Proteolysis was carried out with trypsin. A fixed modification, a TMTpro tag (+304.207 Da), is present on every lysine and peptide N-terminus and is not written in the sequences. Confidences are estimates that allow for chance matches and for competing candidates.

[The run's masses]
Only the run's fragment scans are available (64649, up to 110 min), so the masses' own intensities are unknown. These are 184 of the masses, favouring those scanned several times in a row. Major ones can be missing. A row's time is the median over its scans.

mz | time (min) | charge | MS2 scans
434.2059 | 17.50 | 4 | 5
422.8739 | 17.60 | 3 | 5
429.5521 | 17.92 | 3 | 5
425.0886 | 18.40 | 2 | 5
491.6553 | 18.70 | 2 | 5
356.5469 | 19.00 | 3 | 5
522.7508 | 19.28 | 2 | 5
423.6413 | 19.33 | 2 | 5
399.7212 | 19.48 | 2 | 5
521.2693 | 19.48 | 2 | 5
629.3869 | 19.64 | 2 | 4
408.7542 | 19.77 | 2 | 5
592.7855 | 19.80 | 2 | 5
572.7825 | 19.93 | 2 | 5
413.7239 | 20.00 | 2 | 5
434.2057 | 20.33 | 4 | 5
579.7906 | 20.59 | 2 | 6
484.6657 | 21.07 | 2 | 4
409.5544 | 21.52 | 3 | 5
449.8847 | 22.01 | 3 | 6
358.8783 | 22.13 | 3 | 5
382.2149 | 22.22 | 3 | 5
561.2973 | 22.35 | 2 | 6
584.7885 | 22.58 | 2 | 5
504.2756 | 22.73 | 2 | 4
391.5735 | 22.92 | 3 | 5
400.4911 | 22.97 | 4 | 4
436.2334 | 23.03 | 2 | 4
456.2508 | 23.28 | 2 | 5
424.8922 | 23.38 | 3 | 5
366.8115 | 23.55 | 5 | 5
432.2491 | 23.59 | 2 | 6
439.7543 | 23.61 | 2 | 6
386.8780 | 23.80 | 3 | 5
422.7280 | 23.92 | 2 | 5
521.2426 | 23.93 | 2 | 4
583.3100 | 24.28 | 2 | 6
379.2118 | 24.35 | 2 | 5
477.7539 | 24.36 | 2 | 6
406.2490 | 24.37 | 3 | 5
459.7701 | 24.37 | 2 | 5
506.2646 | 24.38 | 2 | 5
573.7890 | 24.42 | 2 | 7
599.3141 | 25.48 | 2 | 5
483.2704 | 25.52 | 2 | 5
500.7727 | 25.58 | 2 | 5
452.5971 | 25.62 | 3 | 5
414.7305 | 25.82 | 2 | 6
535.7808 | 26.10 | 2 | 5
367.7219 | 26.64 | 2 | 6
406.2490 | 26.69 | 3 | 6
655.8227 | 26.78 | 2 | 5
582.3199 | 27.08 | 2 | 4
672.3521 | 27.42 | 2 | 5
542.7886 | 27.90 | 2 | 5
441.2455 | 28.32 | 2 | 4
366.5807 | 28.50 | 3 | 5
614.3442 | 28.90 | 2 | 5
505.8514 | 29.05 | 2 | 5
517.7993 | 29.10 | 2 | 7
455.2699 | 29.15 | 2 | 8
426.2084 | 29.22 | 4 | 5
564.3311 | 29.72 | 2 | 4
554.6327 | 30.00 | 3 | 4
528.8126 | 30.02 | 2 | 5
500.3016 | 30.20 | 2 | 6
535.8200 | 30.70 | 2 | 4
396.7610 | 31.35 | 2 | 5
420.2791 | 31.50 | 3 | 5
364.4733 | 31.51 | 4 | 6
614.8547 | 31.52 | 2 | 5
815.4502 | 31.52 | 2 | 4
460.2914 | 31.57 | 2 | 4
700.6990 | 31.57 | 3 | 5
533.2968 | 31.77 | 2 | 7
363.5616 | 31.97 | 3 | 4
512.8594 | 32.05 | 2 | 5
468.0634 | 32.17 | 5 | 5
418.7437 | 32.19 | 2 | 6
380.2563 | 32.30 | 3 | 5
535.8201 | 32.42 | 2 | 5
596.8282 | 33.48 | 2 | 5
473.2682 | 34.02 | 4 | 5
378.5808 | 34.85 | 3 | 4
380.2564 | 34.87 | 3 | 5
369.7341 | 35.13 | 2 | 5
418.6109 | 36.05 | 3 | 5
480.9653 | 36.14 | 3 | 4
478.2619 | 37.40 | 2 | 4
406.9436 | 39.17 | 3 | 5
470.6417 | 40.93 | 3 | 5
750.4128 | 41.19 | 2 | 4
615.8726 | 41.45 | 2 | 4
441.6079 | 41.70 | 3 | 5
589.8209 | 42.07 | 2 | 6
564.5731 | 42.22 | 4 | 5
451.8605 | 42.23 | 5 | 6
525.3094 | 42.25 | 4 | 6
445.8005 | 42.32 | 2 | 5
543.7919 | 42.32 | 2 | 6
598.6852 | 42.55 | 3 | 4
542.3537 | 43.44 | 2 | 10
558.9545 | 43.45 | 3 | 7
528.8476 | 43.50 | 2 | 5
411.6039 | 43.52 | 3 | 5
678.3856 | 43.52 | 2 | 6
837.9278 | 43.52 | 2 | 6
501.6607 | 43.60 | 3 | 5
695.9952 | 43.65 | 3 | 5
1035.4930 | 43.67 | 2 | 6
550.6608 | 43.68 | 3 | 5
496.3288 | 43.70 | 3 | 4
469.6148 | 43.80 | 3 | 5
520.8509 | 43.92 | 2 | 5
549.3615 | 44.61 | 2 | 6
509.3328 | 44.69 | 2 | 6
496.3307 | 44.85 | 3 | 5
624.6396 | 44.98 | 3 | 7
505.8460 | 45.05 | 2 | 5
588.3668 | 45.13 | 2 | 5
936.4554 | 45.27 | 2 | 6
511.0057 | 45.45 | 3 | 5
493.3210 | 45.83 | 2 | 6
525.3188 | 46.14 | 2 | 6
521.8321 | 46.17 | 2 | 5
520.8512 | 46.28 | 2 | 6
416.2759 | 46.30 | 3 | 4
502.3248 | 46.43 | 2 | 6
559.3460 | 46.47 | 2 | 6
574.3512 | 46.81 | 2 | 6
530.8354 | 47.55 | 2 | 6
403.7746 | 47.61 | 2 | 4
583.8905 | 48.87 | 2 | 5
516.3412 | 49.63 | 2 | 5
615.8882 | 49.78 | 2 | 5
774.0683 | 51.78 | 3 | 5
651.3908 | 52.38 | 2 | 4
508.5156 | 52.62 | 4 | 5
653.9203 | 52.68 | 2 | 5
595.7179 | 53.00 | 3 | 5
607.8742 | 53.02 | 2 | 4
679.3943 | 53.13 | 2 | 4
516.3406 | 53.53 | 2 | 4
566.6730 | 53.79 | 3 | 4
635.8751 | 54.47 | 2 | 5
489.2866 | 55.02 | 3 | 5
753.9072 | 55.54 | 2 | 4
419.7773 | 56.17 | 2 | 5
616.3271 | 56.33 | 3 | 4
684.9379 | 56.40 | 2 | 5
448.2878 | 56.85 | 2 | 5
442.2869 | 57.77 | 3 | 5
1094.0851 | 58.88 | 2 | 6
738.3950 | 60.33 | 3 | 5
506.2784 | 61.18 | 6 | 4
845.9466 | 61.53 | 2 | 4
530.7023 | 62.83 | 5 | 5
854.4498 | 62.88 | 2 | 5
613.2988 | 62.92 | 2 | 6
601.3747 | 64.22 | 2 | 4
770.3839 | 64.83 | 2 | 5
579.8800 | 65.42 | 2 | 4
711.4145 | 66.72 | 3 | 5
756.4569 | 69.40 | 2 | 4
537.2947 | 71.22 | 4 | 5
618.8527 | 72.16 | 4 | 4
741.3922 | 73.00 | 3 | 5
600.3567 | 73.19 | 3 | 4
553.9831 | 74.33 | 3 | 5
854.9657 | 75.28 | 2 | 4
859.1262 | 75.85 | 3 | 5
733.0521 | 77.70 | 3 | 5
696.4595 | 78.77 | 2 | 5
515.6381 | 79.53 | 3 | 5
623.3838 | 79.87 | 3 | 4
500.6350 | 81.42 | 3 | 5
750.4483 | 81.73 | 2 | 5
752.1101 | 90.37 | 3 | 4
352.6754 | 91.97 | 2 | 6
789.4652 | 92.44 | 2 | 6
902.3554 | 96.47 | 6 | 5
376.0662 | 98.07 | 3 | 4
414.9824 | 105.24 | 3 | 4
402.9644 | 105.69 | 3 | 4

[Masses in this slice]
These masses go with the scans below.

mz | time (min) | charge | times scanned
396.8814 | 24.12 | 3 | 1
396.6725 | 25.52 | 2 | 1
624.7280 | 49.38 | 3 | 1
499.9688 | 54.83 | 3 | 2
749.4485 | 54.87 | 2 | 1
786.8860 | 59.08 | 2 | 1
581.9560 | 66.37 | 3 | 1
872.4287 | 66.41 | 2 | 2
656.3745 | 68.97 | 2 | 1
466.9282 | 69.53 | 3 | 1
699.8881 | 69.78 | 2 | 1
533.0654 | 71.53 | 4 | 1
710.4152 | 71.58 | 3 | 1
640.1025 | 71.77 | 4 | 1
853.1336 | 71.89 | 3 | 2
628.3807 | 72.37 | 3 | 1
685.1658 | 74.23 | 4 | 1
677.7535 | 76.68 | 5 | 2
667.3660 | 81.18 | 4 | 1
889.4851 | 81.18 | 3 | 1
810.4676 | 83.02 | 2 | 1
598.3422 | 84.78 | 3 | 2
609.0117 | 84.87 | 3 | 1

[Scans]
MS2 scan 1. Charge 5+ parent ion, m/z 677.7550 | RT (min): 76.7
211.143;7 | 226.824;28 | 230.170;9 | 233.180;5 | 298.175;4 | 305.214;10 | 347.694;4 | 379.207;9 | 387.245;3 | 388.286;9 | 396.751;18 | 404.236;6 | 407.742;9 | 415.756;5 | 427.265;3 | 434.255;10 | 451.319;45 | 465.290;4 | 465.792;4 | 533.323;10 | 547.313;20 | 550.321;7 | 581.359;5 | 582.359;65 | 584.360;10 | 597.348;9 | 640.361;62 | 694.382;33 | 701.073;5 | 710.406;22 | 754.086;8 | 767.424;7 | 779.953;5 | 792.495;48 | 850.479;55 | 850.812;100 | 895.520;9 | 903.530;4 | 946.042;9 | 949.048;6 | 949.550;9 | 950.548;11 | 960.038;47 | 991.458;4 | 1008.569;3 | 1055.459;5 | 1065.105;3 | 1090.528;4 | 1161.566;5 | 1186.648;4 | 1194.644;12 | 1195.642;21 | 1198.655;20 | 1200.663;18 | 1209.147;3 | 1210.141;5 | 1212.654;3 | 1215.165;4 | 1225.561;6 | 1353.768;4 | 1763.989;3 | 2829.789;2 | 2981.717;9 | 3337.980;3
Peptide call: no reliable match

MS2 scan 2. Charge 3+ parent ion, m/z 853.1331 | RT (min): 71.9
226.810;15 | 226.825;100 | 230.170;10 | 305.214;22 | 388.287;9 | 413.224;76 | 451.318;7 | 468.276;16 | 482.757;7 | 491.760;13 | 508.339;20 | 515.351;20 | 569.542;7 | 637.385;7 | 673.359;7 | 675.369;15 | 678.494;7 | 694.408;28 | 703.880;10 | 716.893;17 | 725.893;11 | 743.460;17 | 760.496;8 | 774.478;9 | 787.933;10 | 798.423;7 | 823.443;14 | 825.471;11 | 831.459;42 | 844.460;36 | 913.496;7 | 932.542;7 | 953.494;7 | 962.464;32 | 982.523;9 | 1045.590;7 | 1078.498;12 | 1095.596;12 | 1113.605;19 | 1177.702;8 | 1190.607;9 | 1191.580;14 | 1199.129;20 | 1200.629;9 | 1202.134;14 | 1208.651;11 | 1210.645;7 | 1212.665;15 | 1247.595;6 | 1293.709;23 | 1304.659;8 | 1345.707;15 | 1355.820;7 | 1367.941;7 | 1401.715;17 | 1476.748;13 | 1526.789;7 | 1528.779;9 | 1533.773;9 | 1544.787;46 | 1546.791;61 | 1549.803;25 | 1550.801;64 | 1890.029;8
Peptide call: YTATATSLVHTYLHGEGK 99%
Peak annotations:
305.214: tag ion
451.318: y1
468.276: b1
508.339: y2
637.385: y3
673.359: y9 2+
675.369: b10 2+
694.408: y4
716.893: b11-H2O 2+
725.893: b11 2+
798.423: b12-H2O 2+
831.459: y5
913.496: b6
1095.596: b8-H2O
1113.605: b8
1208.651: y8
1212.665: b9
1345.707: y9

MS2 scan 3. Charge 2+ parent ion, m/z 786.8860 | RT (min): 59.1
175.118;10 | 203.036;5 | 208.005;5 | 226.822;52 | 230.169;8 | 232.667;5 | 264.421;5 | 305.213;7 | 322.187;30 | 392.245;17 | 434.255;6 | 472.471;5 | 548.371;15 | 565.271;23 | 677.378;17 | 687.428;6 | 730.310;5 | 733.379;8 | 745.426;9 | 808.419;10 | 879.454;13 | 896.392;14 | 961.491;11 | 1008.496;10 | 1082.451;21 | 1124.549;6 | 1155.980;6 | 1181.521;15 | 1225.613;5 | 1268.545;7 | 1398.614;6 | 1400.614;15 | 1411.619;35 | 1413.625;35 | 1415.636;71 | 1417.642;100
Peptide call: SVGEMAENQ[Deamidated]FR 85%; else SVGEMAEN[Deamidated]QFR 15%
Peak annotations, taking the likeliest candidate:
175.118: y1
305.213: tag ion
322.187: y2
392.245: b1
565.271: y4
677.378: b4
808.419: b5
879.454: b6
896.392: y7
1008.496: b7
1082.451: y9
1181.521: y10

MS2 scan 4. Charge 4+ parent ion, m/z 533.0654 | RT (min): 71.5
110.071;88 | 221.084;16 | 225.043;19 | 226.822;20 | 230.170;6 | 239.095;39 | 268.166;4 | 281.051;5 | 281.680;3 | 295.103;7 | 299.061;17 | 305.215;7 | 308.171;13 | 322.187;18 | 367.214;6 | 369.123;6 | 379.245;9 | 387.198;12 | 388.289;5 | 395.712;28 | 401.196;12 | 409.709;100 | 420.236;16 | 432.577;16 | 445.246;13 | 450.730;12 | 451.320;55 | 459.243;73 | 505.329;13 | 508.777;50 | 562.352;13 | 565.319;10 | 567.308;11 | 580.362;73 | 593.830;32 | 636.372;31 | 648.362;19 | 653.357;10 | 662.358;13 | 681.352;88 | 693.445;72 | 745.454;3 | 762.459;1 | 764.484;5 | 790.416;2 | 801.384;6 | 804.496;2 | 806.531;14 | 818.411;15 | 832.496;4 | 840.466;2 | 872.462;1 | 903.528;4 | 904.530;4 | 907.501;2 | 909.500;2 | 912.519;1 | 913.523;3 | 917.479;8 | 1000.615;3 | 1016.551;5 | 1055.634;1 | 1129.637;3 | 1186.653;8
Peptide call: DFNHVVIGHILEK 99%
Peak annotations:
110.071: imm(H)
281.680: y2-H2O 2+
305.215: tag ion
308.171: internal IGH
401.196: b4-NH3 2+
409.709: b4 2+
450.730: b5-NH3 2+
451.320: y1
459.243: b5 2+
508.777: b6 2+
562.352: y2-H2O
565.319: b7 2+
567.308: b2
580.362: y2
593.830: b8 2+
653.357: a3
662.358: b9 2+
681.352: b3
693.445: y3
790.416: a4
801.384: b4-NH3
806.531: y4
818.411: b4
917.479: b5
1000.615: y6
1016.551: b6
1129.637: b7
1186.653: b8

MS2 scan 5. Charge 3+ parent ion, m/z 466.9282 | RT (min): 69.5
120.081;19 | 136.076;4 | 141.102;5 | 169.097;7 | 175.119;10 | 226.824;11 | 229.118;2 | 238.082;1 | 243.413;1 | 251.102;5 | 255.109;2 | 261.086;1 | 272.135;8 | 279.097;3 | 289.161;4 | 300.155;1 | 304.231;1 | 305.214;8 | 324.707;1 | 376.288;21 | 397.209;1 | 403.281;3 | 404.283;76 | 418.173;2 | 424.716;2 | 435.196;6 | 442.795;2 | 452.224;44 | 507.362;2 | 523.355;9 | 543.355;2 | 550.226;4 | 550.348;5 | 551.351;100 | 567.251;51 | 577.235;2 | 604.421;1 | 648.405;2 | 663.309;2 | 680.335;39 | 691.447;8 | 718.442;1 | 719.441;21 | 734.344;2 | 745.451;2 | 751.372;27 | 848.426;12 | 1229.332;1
Peptide call: VFPAIDYNR 99%
Peak annotations:
120.081: imm(F)
136.076: imm(Y)
141.102: internal PA-CO
169.097: internal PA
175.119: y1
229.118: internal ID
251.102: internal DY-CO
272.135: y2-NH3
279.097: internal DY
289.161: y2
300.155: internal AID
305.214: tag ion
376.288: a1
397.209: internal PAID
404.283: b1
424.716: y7 2+
435.196: y3-NH3
452.224: y3
523.355: a2
550.226: y4-NH3
551.351: b2
567.251: y4
648.405: b3
663.309: y5-NH3
680.335: y5
691.447: a4
719.441: b4
734.344: y6-NH3
751.372: y6
848.426: y7

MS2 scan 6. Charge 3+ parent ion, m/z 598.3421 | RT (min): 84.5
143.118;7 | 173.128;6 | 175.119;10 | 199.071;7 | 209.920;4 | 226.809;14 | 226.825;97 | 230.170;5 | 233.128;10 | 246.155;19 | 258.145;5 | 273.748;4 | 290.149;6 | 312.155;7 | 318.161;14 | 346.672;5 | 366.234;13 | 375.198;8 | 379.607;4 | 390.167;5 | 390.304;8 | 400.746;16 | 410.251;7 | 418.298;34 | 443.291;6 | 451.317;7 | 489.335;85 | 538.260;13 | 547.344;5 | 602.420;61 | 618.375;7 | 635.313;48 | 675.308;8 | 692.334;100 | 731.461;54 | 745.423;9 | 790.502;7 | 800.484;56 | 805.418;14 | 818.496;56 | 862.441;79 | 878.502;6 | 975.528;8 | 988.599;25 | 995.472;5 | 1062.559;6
Peptide call: LALESLGLGPYEAR 99%
Peak annotations:
175.119: y1
246.155: y2
258.145: internal SLG
318.161: y5 2+
346.672: y6 2+
375.198: y3
390.167: internal PYE
390.304: a1
418.298: b1
489.335: b2
538.260: y4
602.420: b3
635.313: y5
675.308: y6-NH3
692.334: y6
731.461: b4
790.502: a5
800.484: b5-H2O
805.418: y7
818.496: b5
862.441: y8
975.528: y9
988.599: b7
1062.559: y10

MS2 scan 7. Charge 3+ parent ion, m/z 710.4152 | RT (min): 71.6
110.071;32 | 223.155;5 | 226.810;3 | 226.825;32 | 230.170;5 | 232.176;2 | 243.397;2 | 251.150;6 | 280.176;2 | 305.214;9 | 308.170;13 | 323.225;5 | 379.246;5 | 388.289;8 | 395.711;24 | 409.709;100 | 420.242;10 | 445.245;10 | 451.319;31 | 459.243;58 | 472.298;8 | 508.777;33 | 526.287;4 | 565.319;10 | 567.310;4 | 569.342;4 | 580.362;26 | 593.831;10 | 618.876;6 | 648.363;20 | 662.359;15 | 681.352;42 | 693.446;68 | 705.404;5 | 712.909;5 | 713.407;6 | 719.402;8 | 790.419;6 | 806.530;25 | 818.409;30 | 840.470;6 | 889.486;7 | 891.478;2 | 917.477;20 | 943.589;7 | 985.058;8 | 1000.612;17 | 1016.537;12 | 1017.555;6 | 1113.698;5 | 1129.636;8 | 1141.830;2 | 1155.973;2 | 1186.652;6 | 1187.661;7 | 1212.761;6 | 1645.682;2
Same neutral mass as scan 4, at another charge and at about the same time. The peaks in common include scan 4's b8, b8 2+, b9 2+, y1, y2, y3, y4 and y6.
Peptide call: DFNHVVIGHILEK 99%
Peak annotations:
110.071: imm(H)
223.155: internal HI-CO
251.150: internal HI
305.214: tag ion
308.170: internal IGH
409.709: b4 2+
420.242: b1
451.319: y1
459.243: b5 2+
472.298: y5 2+
508.777: b6 2+
565.319: b7 2+
567.310: b2
580.362: y2
593.831: b8 2+
662.359: b9 2+
681.352: b3
693.446: y3
790.419: a4
806.530: y4
818.409: b4
889.486: a5
917.477: b5
943.589: y5
1000.612: y6
1113.698: y7
1129.636: b7
1186.652: b8
1187.661: b8 iso1
1212.761: y8

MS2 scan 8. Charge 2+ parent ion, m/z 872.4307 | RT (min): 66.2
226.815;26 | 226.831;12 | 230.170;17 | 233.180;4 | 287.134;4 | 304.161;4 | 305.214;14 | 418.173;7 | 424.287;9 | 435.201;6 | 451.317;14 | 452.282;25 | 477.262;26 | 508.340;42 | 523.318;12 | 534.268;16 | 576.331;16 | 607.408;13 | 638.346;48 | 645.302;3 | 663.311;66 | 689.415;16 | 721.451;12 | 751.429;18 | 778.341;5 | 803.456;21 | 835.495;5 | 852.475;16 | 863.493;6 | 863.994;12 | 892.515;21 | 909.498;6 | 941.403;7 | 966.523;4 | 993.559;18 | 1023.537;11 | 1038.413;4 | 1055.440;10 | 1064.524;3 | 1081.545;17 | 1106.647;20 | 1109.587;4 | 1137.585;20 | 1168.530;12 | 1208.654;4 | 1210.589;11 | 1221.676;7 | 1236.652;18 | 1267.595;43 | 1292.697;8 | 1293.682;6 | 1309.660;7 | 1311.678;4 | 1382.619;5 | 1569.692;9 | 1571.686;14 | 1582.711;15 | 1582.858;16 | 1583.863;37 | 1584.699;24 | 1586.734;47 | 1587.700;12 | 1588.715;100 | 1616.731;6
Peptide call: GDVLNYDEVMER 99%
Peak annotations:
287.134: y2-NH3
304.161: y2
305.214: tag ion
418.173: y3-NH3
435.201: y3
477.262: b2
534.268: y4
576.331: b3
645.302: y5-H2O
663.311: y5
689.415: b4
778.341: y6
803.456: b5
941.403: y7
966.523: b6
1038.413: y8-NH3
1055.440: y8
1064.524: b7-NH3
1081.545: b7
1168.530: y9
1210.589: b8
1267.595: y10
1309.660: b9
1382.619: y11
Apparently also in the isolation window: FADLTGNNVGK [z=2] - y1 451.317, y2 508.340, b2 523.318, y3 607.408, b3 638.346, y4 721.451, b4 751.429, y5 835.495, b5 852.475, y6 892.515, b6 909.498, y7 993.559, b7 1023.537, y8 1106.647, b8 1137.585, y9 1221.676, b9 1236.652, b10 1293.682

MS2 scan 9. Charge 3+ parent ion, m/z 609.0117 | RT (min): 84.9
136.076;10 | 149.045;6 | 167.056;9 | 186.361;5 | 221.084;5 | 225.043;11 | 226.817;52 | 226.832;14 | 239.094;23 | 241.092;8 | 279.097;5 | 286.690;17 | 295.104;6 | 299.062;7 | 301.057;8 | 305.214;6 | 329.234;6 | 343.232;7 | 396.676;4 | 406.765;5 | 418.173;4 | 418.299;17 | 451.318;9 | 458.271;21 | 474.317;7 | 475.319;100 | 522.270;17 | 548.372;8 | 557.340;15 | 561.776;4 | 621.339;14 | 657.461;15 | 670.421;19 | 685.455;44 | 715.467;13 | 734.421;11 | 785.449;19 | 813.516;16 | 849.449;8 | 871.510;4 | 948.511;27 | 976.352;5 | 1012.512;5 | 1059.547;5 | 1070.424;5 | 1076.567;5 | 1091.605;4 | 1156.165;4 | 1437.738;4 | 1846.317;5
Peptide call: LGPIQYDLVSLM[Oxidation]R 99%
Peak annotations:
136.076: imm(Y)
305.214: tag ion
418.299: b1
458.271: y4-CH4SO
475.319: b2
522.270: y4
557.340: y5-CH4SO
621.339: y5
657.461: a4
670.421: y6-CH4SO
685.455: b4
734.421: y6
785.449: y7-CH4SO
813.516: b5
849.449: y7
948.511: y8-CH4SO
1012.512: y8
1076.567: y9-CH4SO
1091.605: b7

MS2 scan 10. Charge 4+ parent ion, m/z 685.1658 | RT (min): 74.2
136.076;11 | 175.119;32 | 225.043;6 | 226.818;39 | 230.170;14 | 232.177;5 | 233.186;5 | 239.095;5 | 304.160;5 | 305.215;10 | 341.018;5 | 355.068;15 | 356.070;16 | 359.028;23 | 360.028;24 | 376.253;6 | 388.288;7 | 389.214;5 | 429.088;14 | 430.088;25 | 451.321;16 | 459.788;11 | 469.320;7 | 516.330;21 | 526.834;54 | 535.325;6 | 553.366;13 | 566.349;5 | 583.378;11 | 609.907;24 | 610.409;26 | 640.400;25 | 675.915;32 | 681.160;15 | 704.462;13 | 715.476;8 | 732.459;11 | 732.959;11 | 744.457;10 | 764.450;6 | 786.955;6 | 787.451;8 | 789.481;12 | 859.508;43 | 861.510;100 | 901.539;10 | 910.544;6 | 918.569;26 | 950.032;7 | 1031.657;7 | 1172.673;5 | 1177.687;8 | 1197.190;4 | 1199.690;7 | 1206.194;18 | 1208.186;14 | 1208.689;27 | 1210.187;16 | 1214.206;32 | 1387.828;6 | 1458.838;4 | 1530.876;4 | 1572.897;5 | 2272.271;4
Peptide call: SKLDLNALNELPKVDR 99%
Peak annotations:
175.119: y1
305.215: tag ion
389.214: y3
459.788: y5 2+
469.320: b3 2+
516.330: y6 2+
526.834: b4 2+
583.378: b5 2+
640.400: b6 2+
675.915: b7 2+
732.459: b8 2+
732.959: b8 2+ iso1
744.457: internal PKVD
786.955: y11 2+
787.451: y11 2+ iso1
789.481: b9 2+
901.539: y5-NH3
910.544: b11 2+
918.569: y5
1031.657: y6
1387.828: y9
1572.897: y11

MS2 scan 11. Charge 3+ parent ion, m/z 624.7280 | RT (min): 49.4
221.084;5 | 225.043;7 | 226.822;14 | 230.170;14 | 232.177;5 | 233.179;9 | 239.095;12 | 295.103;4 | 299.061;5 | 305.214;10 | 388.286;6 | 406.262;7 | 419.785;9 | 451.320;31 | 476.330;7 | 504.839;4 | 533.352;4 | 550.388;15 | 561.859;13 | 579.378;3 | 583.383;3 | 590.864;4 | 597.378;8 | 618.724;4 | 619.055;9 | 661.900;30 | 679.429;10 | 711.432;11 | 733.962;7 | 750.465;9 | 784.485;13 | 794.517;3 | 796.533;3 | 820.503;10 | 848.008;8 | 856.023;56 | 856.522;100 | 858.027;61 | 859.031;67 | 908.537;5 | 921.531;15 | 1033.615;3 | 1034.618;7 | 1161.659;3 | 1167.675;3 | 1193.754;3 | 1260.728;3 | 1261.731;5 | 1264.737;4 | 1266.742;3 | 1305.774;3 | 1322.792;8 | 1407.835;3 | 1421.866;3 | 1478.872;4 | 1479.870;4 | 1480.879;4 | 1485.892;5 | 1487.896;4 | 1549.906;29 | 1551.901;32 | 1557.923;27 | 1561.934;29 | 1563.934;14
Peptide call: TKLGNAEVK 99%
Peak annotations:
305.214: tag ion
406.262: b1
419.785: b2 2+
451.320: y1
476.330: b3 2+
504.839: b4 2+
550.388: y2
561.859: b5 2+
597.378: b6 2+
618.724: prec-H2O 3+
619.055: prec-NH3 3+
661.900: b7 2+
679.429: y3
711.432: b8 2+
733.962: y8 2+
750.465: y4
921.531: y6
1034.618: y7
1193.754: b6
1305.774: b7-NH3
1322.792: b7
1421.866: b8

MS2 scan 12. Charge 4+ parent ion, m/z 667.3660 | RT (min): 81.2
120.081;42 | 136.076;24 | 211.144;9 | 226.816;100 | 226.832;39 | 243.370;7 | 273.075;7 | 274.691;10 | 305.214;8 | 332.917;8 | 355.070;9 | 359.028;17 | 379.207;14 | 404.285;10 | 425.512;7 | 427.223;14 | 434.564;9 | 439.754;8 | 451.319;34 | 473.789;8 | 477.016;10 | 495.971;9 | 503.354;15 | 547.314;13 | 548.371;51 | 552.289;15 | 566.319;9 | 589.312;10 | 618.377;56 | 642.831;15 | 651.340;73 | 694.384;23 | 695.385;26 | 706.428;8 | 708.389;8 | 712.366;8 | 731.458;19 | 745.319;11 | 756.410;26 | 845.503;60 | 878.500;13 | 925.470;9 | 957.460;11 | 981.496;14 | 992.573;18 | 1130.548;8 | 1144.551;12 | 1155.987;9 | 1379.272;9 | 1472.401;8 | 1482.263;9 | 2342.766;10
Peptide call: VVDINFYPIPTAQDSNHK 99%
Peak annotations:
120.081: imm(F)
136.076: imm(Y)
211.144: internal PI
305.214: tag ion
404.285: b1
434.564: y9 3+
451.319: y1
503.354: b2
552.289: y7 2+
618.377: b3
642.831: y9-NH3 2+
651.340: y9 2+
731.458: b4
756.410: y11 2+
845.503: b5
992.573: b6

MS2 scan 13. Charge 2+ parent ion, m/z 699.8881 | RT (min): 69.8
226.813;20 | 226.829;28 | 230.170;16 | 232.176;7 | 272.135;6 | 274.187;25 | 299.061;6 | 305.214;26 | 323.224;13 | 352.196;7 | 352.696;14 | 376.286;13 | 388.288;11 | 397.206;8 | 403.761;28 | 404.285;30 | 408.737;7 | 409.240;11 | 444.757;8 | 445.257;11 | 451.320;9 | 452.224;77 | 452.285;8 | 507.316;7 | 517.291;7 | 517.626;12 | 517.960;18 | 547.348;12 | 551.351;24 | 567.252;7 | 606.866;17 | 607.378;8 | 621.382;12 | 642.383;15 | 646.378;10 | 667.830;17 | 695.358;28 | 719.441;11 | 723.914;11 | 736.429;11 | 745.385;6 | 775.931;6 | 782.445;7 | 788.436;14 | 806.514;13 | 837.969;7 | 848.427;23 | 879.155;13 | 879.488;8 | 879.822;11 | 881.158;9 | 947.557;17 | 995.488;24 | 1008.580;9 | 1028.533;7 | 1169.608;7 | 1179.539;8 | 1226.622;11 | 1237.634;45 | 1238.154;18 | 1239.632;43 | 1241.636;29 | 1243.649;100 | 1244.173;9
Same neutral mass as scan 5, in a different charge state and at about the same time. Recurring here: scan 5's b1, b2, b4, y3, y4 and y7.
Peptide call: VFPAIDYNR 99%
Peak annotations:
272.135: y2-NH3
305.214: tag ion
376.286: a1
397.206: internal PAID
404.285: b1
452.224: y3
551.351: b2
567.252: y4
719.441: b4
848.427: y7
947.557: b6
995.488: y8

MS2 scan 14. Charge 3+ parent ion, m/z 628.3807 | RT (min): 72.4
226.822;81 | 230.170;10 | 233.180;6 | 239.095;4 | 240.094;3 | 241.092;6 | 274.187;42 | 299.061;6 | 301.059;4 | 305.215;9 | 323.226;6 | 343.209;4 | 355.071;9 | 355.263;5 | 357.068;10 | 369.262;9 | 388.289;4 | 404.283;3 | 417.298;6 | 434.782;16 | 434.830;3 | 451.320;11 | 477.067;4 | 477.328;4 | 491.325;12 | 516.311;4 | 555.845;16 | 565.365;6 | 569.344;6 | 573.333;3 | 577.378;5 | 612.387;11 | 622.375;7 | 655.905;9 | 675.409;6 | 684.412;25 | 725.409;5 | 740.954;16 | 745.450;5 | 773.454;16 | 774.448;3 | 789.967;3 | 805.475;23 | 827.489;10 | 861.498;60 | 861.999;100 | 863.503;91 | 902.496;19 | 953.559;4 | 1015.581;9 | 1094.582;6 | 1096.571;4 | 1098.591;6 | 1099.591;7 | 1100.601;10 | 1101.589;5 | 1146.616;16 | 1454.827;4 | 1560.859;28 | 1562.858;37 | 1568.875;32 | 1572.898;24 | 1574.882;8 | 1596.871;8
Peptide call: KMIELSGLEVR 99%
Peak annotations:
274.187: y2
305.215: tag ion
369.262: b1 2+
434.782: b2 2+
491.325: b3 2+
516.311: y4
555.845: b4 2+
573.333: y5
612.387: b5 2+
622.375: prec-H2O 3+
655.905: b6 2+
675.409: b7-H2O 2+
684.412: b7 2+
740.954: b8 2+
773.454: y7
805.475: b9 2+
902.496: y8
1015.581: y9
1146.616: y10

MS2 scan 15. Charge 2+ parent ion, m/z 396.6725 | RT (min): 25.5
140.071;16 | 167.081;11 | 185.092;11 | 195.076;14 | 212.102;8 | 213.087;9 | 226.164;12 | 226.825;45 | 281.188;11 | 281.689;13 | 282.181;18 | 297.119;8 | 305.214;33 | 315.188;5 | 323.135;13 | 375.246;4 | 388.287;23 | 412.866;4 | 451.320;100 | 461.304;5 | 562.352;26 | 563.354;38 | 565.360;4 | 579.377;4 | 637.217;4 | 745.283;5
Peptide call: none found

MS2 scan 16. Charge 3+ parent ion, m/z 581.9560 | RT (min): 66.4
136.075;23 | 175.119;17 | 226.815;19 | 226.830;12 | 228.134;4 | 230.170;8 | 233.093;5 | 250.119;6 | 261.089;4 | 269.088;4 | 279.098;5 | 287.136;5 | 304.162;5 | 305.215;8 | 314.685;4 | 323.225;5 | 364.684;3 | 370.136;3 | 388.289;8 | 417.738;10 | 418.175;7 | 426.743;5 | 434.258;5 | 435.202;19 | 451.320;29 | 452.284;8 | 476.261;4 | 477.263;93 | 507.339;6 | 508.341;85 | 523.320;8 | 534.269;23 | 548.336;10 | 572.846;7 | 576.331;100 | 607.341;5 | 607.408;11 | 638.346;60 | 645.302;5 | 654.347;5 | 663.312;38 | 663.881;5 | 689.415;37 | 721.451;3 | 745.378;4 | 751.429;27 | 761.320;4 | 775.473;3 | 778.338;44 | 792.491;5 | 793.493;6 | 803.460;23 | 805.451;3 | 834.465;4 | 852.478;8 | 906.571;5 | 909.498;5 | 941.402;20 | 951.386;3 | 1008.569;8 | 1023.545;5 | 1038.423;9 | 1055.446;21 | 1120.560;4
Same neutral mass as scan 8, at another charge and at about the same time. Shared peaks include scan 8's b5, y2, y3, y4, y5, y6, y7 and y8.
Peptide call: GDVLNYDEVMER 99%
Peak annotations:
136.075: imm(Y)
175.119: y1
228.134: internal LN
233.093: internal ME-CO
261.089: internal ME
279.098: internal YD
287.136: y2-NH3
304.162: y2
305.215: tag ion
418.175: y3-NH3
435.202: y3
477.263: b2
534.269: y4
548.336: a3
576.331: b3
645.302: y5-H2O
663.312: y5
689.415: b4
761.320: y6-NH3
778.338: y6
803.460: b5
941.402: y7
1038.423: y8-NH3
1055.446: y8
Apparently also in the isolation window: FADLTGNNVGK [z=3] - y1 451.320, y2 508.341, b2 523.320, y3 607.408, b3 638.346, y4 721.451, b4 751.429, b5 852.478, b6 909.498, b7 1023.545

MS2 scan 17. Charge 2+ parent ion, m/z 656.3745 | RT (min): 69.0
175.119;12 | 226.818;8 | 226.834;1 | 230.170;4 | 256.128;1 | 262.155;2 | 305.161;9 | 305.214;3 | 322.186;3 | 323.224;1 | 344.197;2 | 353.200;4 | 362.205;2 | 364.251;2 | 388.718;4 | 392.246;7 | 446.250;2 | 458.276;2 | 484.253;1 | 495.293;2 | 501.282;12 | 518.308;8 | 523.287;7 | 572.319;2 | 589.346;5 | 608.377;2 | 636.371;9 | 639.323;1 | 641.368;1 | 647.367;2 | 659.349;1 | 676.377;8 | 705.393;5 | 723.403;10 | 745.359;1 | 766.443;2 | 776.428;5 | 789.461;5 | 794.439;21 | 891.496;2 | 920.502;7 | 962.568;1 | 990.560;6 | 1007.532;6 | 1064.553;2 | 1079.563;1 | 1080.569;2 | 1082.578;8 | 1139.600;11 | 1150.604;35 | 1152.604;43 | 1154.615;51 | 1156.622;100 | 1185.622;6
Peptide call: SMISAPVFR 99%
Peak annotations:
175.119: y1
256.128: internal SAP
305.161: y2-NH3
305.214: tag ion
322.186: y2
344.197: internal PVF
364.251: a1
392.246: b1
495.293: a2
501.282: y4-NH3
518.308: y4
523.287: b2
572.319: y5-NH3
589.346: y5
608.377: a3
636.371: b3
647.367: prec-H2O 2+
659.349: y6-NH3
676.377: y6
705.393: b4-H2O
723.403: b4
766.443: a5
776.428: b5-H2O
789.461: y7
794.439: b5
891.496: b6
920.502: y8
962.568: a7
990.560: b7

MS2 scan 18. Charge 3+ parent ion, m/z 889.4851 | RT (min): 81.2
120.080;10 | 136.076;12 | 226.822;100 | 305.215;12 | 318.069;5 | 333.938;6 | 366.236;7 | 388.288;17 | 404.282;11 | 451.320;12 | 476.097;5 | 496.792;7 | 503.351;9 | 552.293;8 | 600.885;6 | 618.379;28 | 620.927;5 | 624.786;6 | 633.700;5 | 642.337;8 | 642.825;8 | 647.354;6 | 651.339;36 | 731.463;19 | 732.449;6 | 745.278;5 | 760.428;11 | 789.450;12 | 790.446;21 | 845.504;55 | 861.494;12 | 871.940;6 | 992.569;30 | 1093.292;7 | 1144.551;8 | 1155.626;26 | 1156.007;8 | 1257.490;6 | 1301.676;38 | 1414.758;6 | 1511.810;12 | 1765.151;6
The same neutral mass as scan 12, in a different charge state and at about the same time. Shared peaks include that scan's b2, b3, b4, b5, b6, y1, y7 2+ and y9 2+.
Peptide call: VVDINFYPIPTAQDSNHK 99%
Peak annotations:
120.080: imm(F)
136.076: imm(Y)
305.215: tag ion
404.282: b1
451.320: y1
503.351: b2
552.293: y7 2+
618.379: b3
642.337: y9-H2O 2+
642.825: y9-NH3 2+
651.339: y9 2+
731.463: b4
789.450: y4
845.504: b5
992.569: b6
1155.626: b7
1301.676: y9
1414.758: y10
1511.810: y11

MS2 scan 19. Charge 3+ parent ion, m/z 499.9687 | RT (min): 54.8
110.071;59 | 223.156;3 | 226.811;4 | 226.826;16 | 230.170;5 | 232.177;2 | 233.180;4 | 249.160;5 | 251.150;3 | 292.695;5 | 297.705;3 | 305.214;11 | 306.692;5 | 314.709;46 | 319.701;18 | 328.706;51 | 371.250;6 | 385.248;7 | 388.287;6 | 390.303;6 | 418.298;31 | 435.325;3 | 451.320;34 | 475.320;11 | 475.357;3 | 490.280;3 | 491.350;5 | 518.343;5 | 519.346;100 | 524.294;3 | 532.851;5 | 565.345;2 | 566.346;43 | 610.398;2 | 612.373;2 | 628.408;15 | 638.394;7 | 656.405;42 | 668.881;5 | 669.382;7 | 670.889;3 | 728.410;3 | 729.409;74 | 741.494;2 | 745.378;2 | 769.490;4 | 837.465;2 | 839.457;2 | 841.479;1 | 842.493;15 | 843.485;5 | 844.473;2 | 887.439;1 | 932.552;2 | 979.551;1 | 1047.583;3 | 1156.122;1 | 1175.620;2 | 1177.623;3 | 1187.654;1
Peptide call: LTHIYDK 99%
Peak annotations:
110.071: imm(H)
223.156: internal HI-CO
251.150: internal HI
305.214: tag ion
319.701: b3-H2O 2+
328.706: b3 2+
385.248: b4 2+
390.303: a1
418.298: b1
451.320: y1
490.280: y5 2+
491.350: a2
519.346: b2
524.294: b6 2+
566.346: y2
628.408: a3
638.394: b3-H2O
656.405: b3
729.409: y3
741.494: a4
769.490: b4
842.493: y4
932.552: b5
979.551: y5
1047.583: b6

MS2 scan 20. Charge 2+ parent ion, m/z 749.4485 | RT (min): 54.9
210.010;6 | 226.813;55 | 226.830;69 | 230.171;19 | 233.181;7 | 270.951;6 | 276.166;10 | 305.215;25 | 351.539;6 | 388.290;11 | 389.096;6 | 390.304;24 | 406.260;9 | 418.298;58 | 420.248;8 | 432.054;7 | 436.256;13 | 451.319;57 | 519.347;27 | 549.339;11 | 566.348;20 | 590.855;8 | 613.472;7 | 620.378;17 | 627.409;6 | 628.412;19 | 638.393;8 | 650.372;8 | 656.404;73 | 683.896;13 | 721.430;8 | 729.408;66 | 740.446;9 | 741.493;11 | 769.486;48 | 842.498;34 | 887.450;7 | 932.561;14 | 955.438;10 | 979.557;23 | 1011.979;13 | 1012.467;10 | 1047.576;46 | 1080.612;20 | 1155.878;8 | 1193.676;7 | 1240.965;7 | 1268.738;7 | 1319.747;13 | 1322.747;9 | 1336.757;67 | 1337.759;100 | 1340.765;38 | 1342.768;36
The same neutral mass as scan 19, in a different charge state and at about the same time. Shared peaks include scan 19's b4, b5, b6, y1, y2, y3, y4 and y5.
Peptide call: LTHIYDK 99%
Peak annotations:
305.215: tag ion
390.304: a1
418.298: b1
451.319: y1
519.347: b2
566.348: y2
628.412: a3
638.393: b3-H2O
656.404: b3
729.408: y3
740.446: prec-H2O 2+
741.493: a4
769.486: b4
842.498: y4
932.561: b5
979.557: y5
1047.576: b6
1080.612: y6

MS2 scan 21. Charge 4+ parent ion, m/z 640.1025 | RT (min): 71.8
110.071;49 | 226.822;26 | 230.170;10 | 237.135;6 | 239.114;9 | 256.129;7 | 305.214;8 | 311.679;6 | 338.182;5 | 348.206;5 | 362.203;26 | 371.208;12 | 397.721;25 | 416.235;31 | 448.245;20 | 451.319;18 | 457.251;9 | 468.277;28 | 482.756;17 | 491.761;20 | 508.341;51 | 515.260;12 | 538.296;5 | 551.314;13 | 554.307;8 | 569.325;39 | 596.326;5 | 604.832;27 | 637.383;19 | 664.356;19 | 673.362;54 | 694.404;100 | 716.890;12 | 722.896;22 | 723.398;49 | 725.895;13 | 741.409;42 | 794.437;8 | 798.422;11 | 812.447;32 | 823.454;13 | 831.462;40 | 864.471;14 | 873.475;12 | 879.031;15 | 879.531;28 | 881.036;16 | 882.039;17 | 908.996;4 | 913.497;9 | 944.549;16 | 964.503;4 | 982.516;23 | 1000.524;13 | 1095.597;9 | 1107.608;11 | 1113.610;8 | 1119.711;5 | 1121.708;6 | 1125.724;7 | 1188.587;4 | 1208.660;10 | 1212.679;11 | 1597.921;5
Same neutral mass as scan 2, in a different charge state and at about the same time. Shared peaks include that scan's b11 2+, y1, y2, y3, y4, y5, y8 and y9 2+.
Peptide call: YTATATSLVHTYLHGEGK 99%
Peak annotations:
110.071: imm(H)
237.135: internal VH
239.114: internal HT
305.214: tag ion
338.182: internal VHT
416.235: y5 2+
451.319: y1
468.277: b1
508.341: y2
515.260: internal HTYL
551.314: b2-H2O
554.307: y7 2+
569.325: b2
604.832: y8 2+
637.383: y3
664.356: y9-H2O 2+
673.362: y9 2+
694.404: y4
716.890: b11-H2O 2+
722.896: y10 2+
723.398: b4-H2O
725.895: b11 2+
741.409: b4
794.437: b5-H2O
798.422: b12-H2O 2+
812.447: b5
831.462: y5
864.471: y13-H2O 2+
873.475: y13 2+
908.996: y14 2+
913.497: b6
944.549: y6
982.516: b7-H2O
1000.524: b7
1095.597: b8-H2O
1107.608: y7
1113.610: b8
1208.660: y8
1212.679: b9

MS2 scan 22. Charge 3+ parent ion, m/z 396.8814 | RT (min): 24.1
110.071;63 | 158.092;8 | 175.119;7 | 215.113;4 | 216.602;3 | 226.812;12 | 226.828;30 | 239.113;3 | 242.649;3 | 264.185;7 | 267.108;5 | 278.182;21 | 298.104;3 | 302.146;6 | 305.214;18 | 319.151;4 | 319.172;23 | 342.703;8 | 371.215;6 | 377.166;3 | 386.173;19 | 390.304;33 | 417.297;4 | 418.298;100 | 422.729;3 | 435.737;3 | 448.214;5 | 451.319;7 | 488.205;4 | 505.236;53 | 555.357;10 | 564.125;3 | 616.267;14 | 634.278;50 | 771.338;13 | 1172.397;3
Peptide call: IHEGESGR 99%
Peak annotations:
110.071: imm(H)
158.092: y1-NH3
175.119: y1
215.113: y2-NH3
239.113: internal HE-CO
267.108: internal HE
278.182: b2 2+
302.146: y3-NH3
305.214: tag ion
319.172: y3
342.703: b3 2+
371.215: b4 2+
377.166: y7-H2O 2+
386.173: y7 2+
390.304: a1
418.298: b1
435.737: b5 2+
448.214: y4
488.205: y5-NH3
505.236: y5
555.357: b2
616.267: y6-H2O
634.278: y6
771.338: y7

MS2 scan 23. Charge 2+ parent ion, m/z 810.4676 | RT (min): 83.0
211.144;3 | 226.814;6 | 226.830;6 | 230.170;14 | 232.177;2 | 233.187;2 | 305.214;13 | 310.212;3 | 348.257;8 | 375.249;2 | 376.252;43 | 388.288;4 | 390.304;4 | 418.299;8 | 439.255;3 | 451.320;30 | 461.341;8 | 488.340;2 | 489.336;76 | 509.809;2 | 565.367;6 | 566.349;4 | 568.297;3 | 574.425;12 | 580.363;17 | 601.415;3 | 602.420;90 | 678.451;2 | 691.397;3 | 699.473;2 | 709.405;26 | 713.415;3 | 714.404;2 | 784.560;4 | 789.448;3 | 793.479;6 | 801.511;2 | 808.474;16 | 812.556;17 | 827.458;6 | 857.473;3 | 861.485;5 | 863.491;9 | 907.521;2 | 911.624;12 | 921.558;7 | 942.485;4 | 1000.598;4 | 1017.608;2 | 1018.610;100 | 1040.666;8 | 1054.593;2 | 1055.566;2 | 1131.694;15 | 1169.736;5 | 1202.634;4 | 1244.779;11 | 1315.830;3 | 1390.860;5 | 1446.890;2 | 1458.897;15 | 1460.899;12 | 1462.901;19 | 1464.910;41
Peptide call: LFIDNFDK 90%
Peak annotations:
305.214: tag ion
390.304: a1
418.299: b1
451.320: y1
565.367: b2
566.349: y2
678.451: b3
713.415: y3
793.479: b4
827.458: y4
907.521: b5
942.485: y5
1054.593: b6
1055.566: y6
1202.634: y7
Apparently also in the isolation window: ALLPLVEEK [z=2] - b2 489.336, y2 580.363, b3 602.420, b4 699.473, y3 709.405, y4 808.474, b5 812.556, b6 911.624, y5 921.558, y6 1018.610, b7 1040.666, y7 1131.694, y8 1244.779

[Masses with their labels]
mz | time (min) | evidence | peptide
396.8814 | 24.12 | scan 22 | IHEGESGR
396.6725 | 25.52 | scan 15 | not assigned
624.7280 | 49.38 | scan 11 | TKLGNAEVK
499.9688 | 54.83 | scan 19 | LTHIYDK
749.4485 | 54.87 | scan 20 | LTHIYDK
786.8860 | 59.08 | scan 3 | SVGEMAENQ[Deamidated]FR (site uncertain)
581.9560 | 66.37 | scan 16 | GDVLNYDEVMER
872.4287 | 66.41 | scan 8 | GDVLNYDEVMER
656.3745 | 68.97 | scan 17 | SMISAPVFR
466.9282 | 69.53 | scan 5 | VFPAIDYNR
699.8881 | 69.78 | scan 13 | VFPAIDYNR
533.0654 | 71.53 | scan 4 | DFNHVVIGHILEK
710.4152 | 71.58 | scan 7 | DFNHVVIGHILEK
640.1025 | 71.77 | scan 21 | YTATATSLVHTYLHGEGK
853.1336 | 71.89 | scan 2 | YTATATSLVHTYLHGEGK
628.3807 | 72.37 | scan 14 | KMIELSGLEVR
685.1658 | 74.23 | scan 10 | SKLDLNALNELPKVDR
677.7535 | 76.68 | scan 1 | not assigned
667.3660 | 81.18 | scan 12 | VVDINFYPIPTAQDSNHK
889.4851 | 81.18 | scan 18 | VVDINFYPIPTAQDSNHK
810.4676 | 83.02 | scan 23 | LFIDNFDK
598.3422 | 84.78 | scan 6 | LALESLGLGPYEAR
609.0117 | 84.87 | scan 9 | LGPIQYDLVSLM[Oxidation]R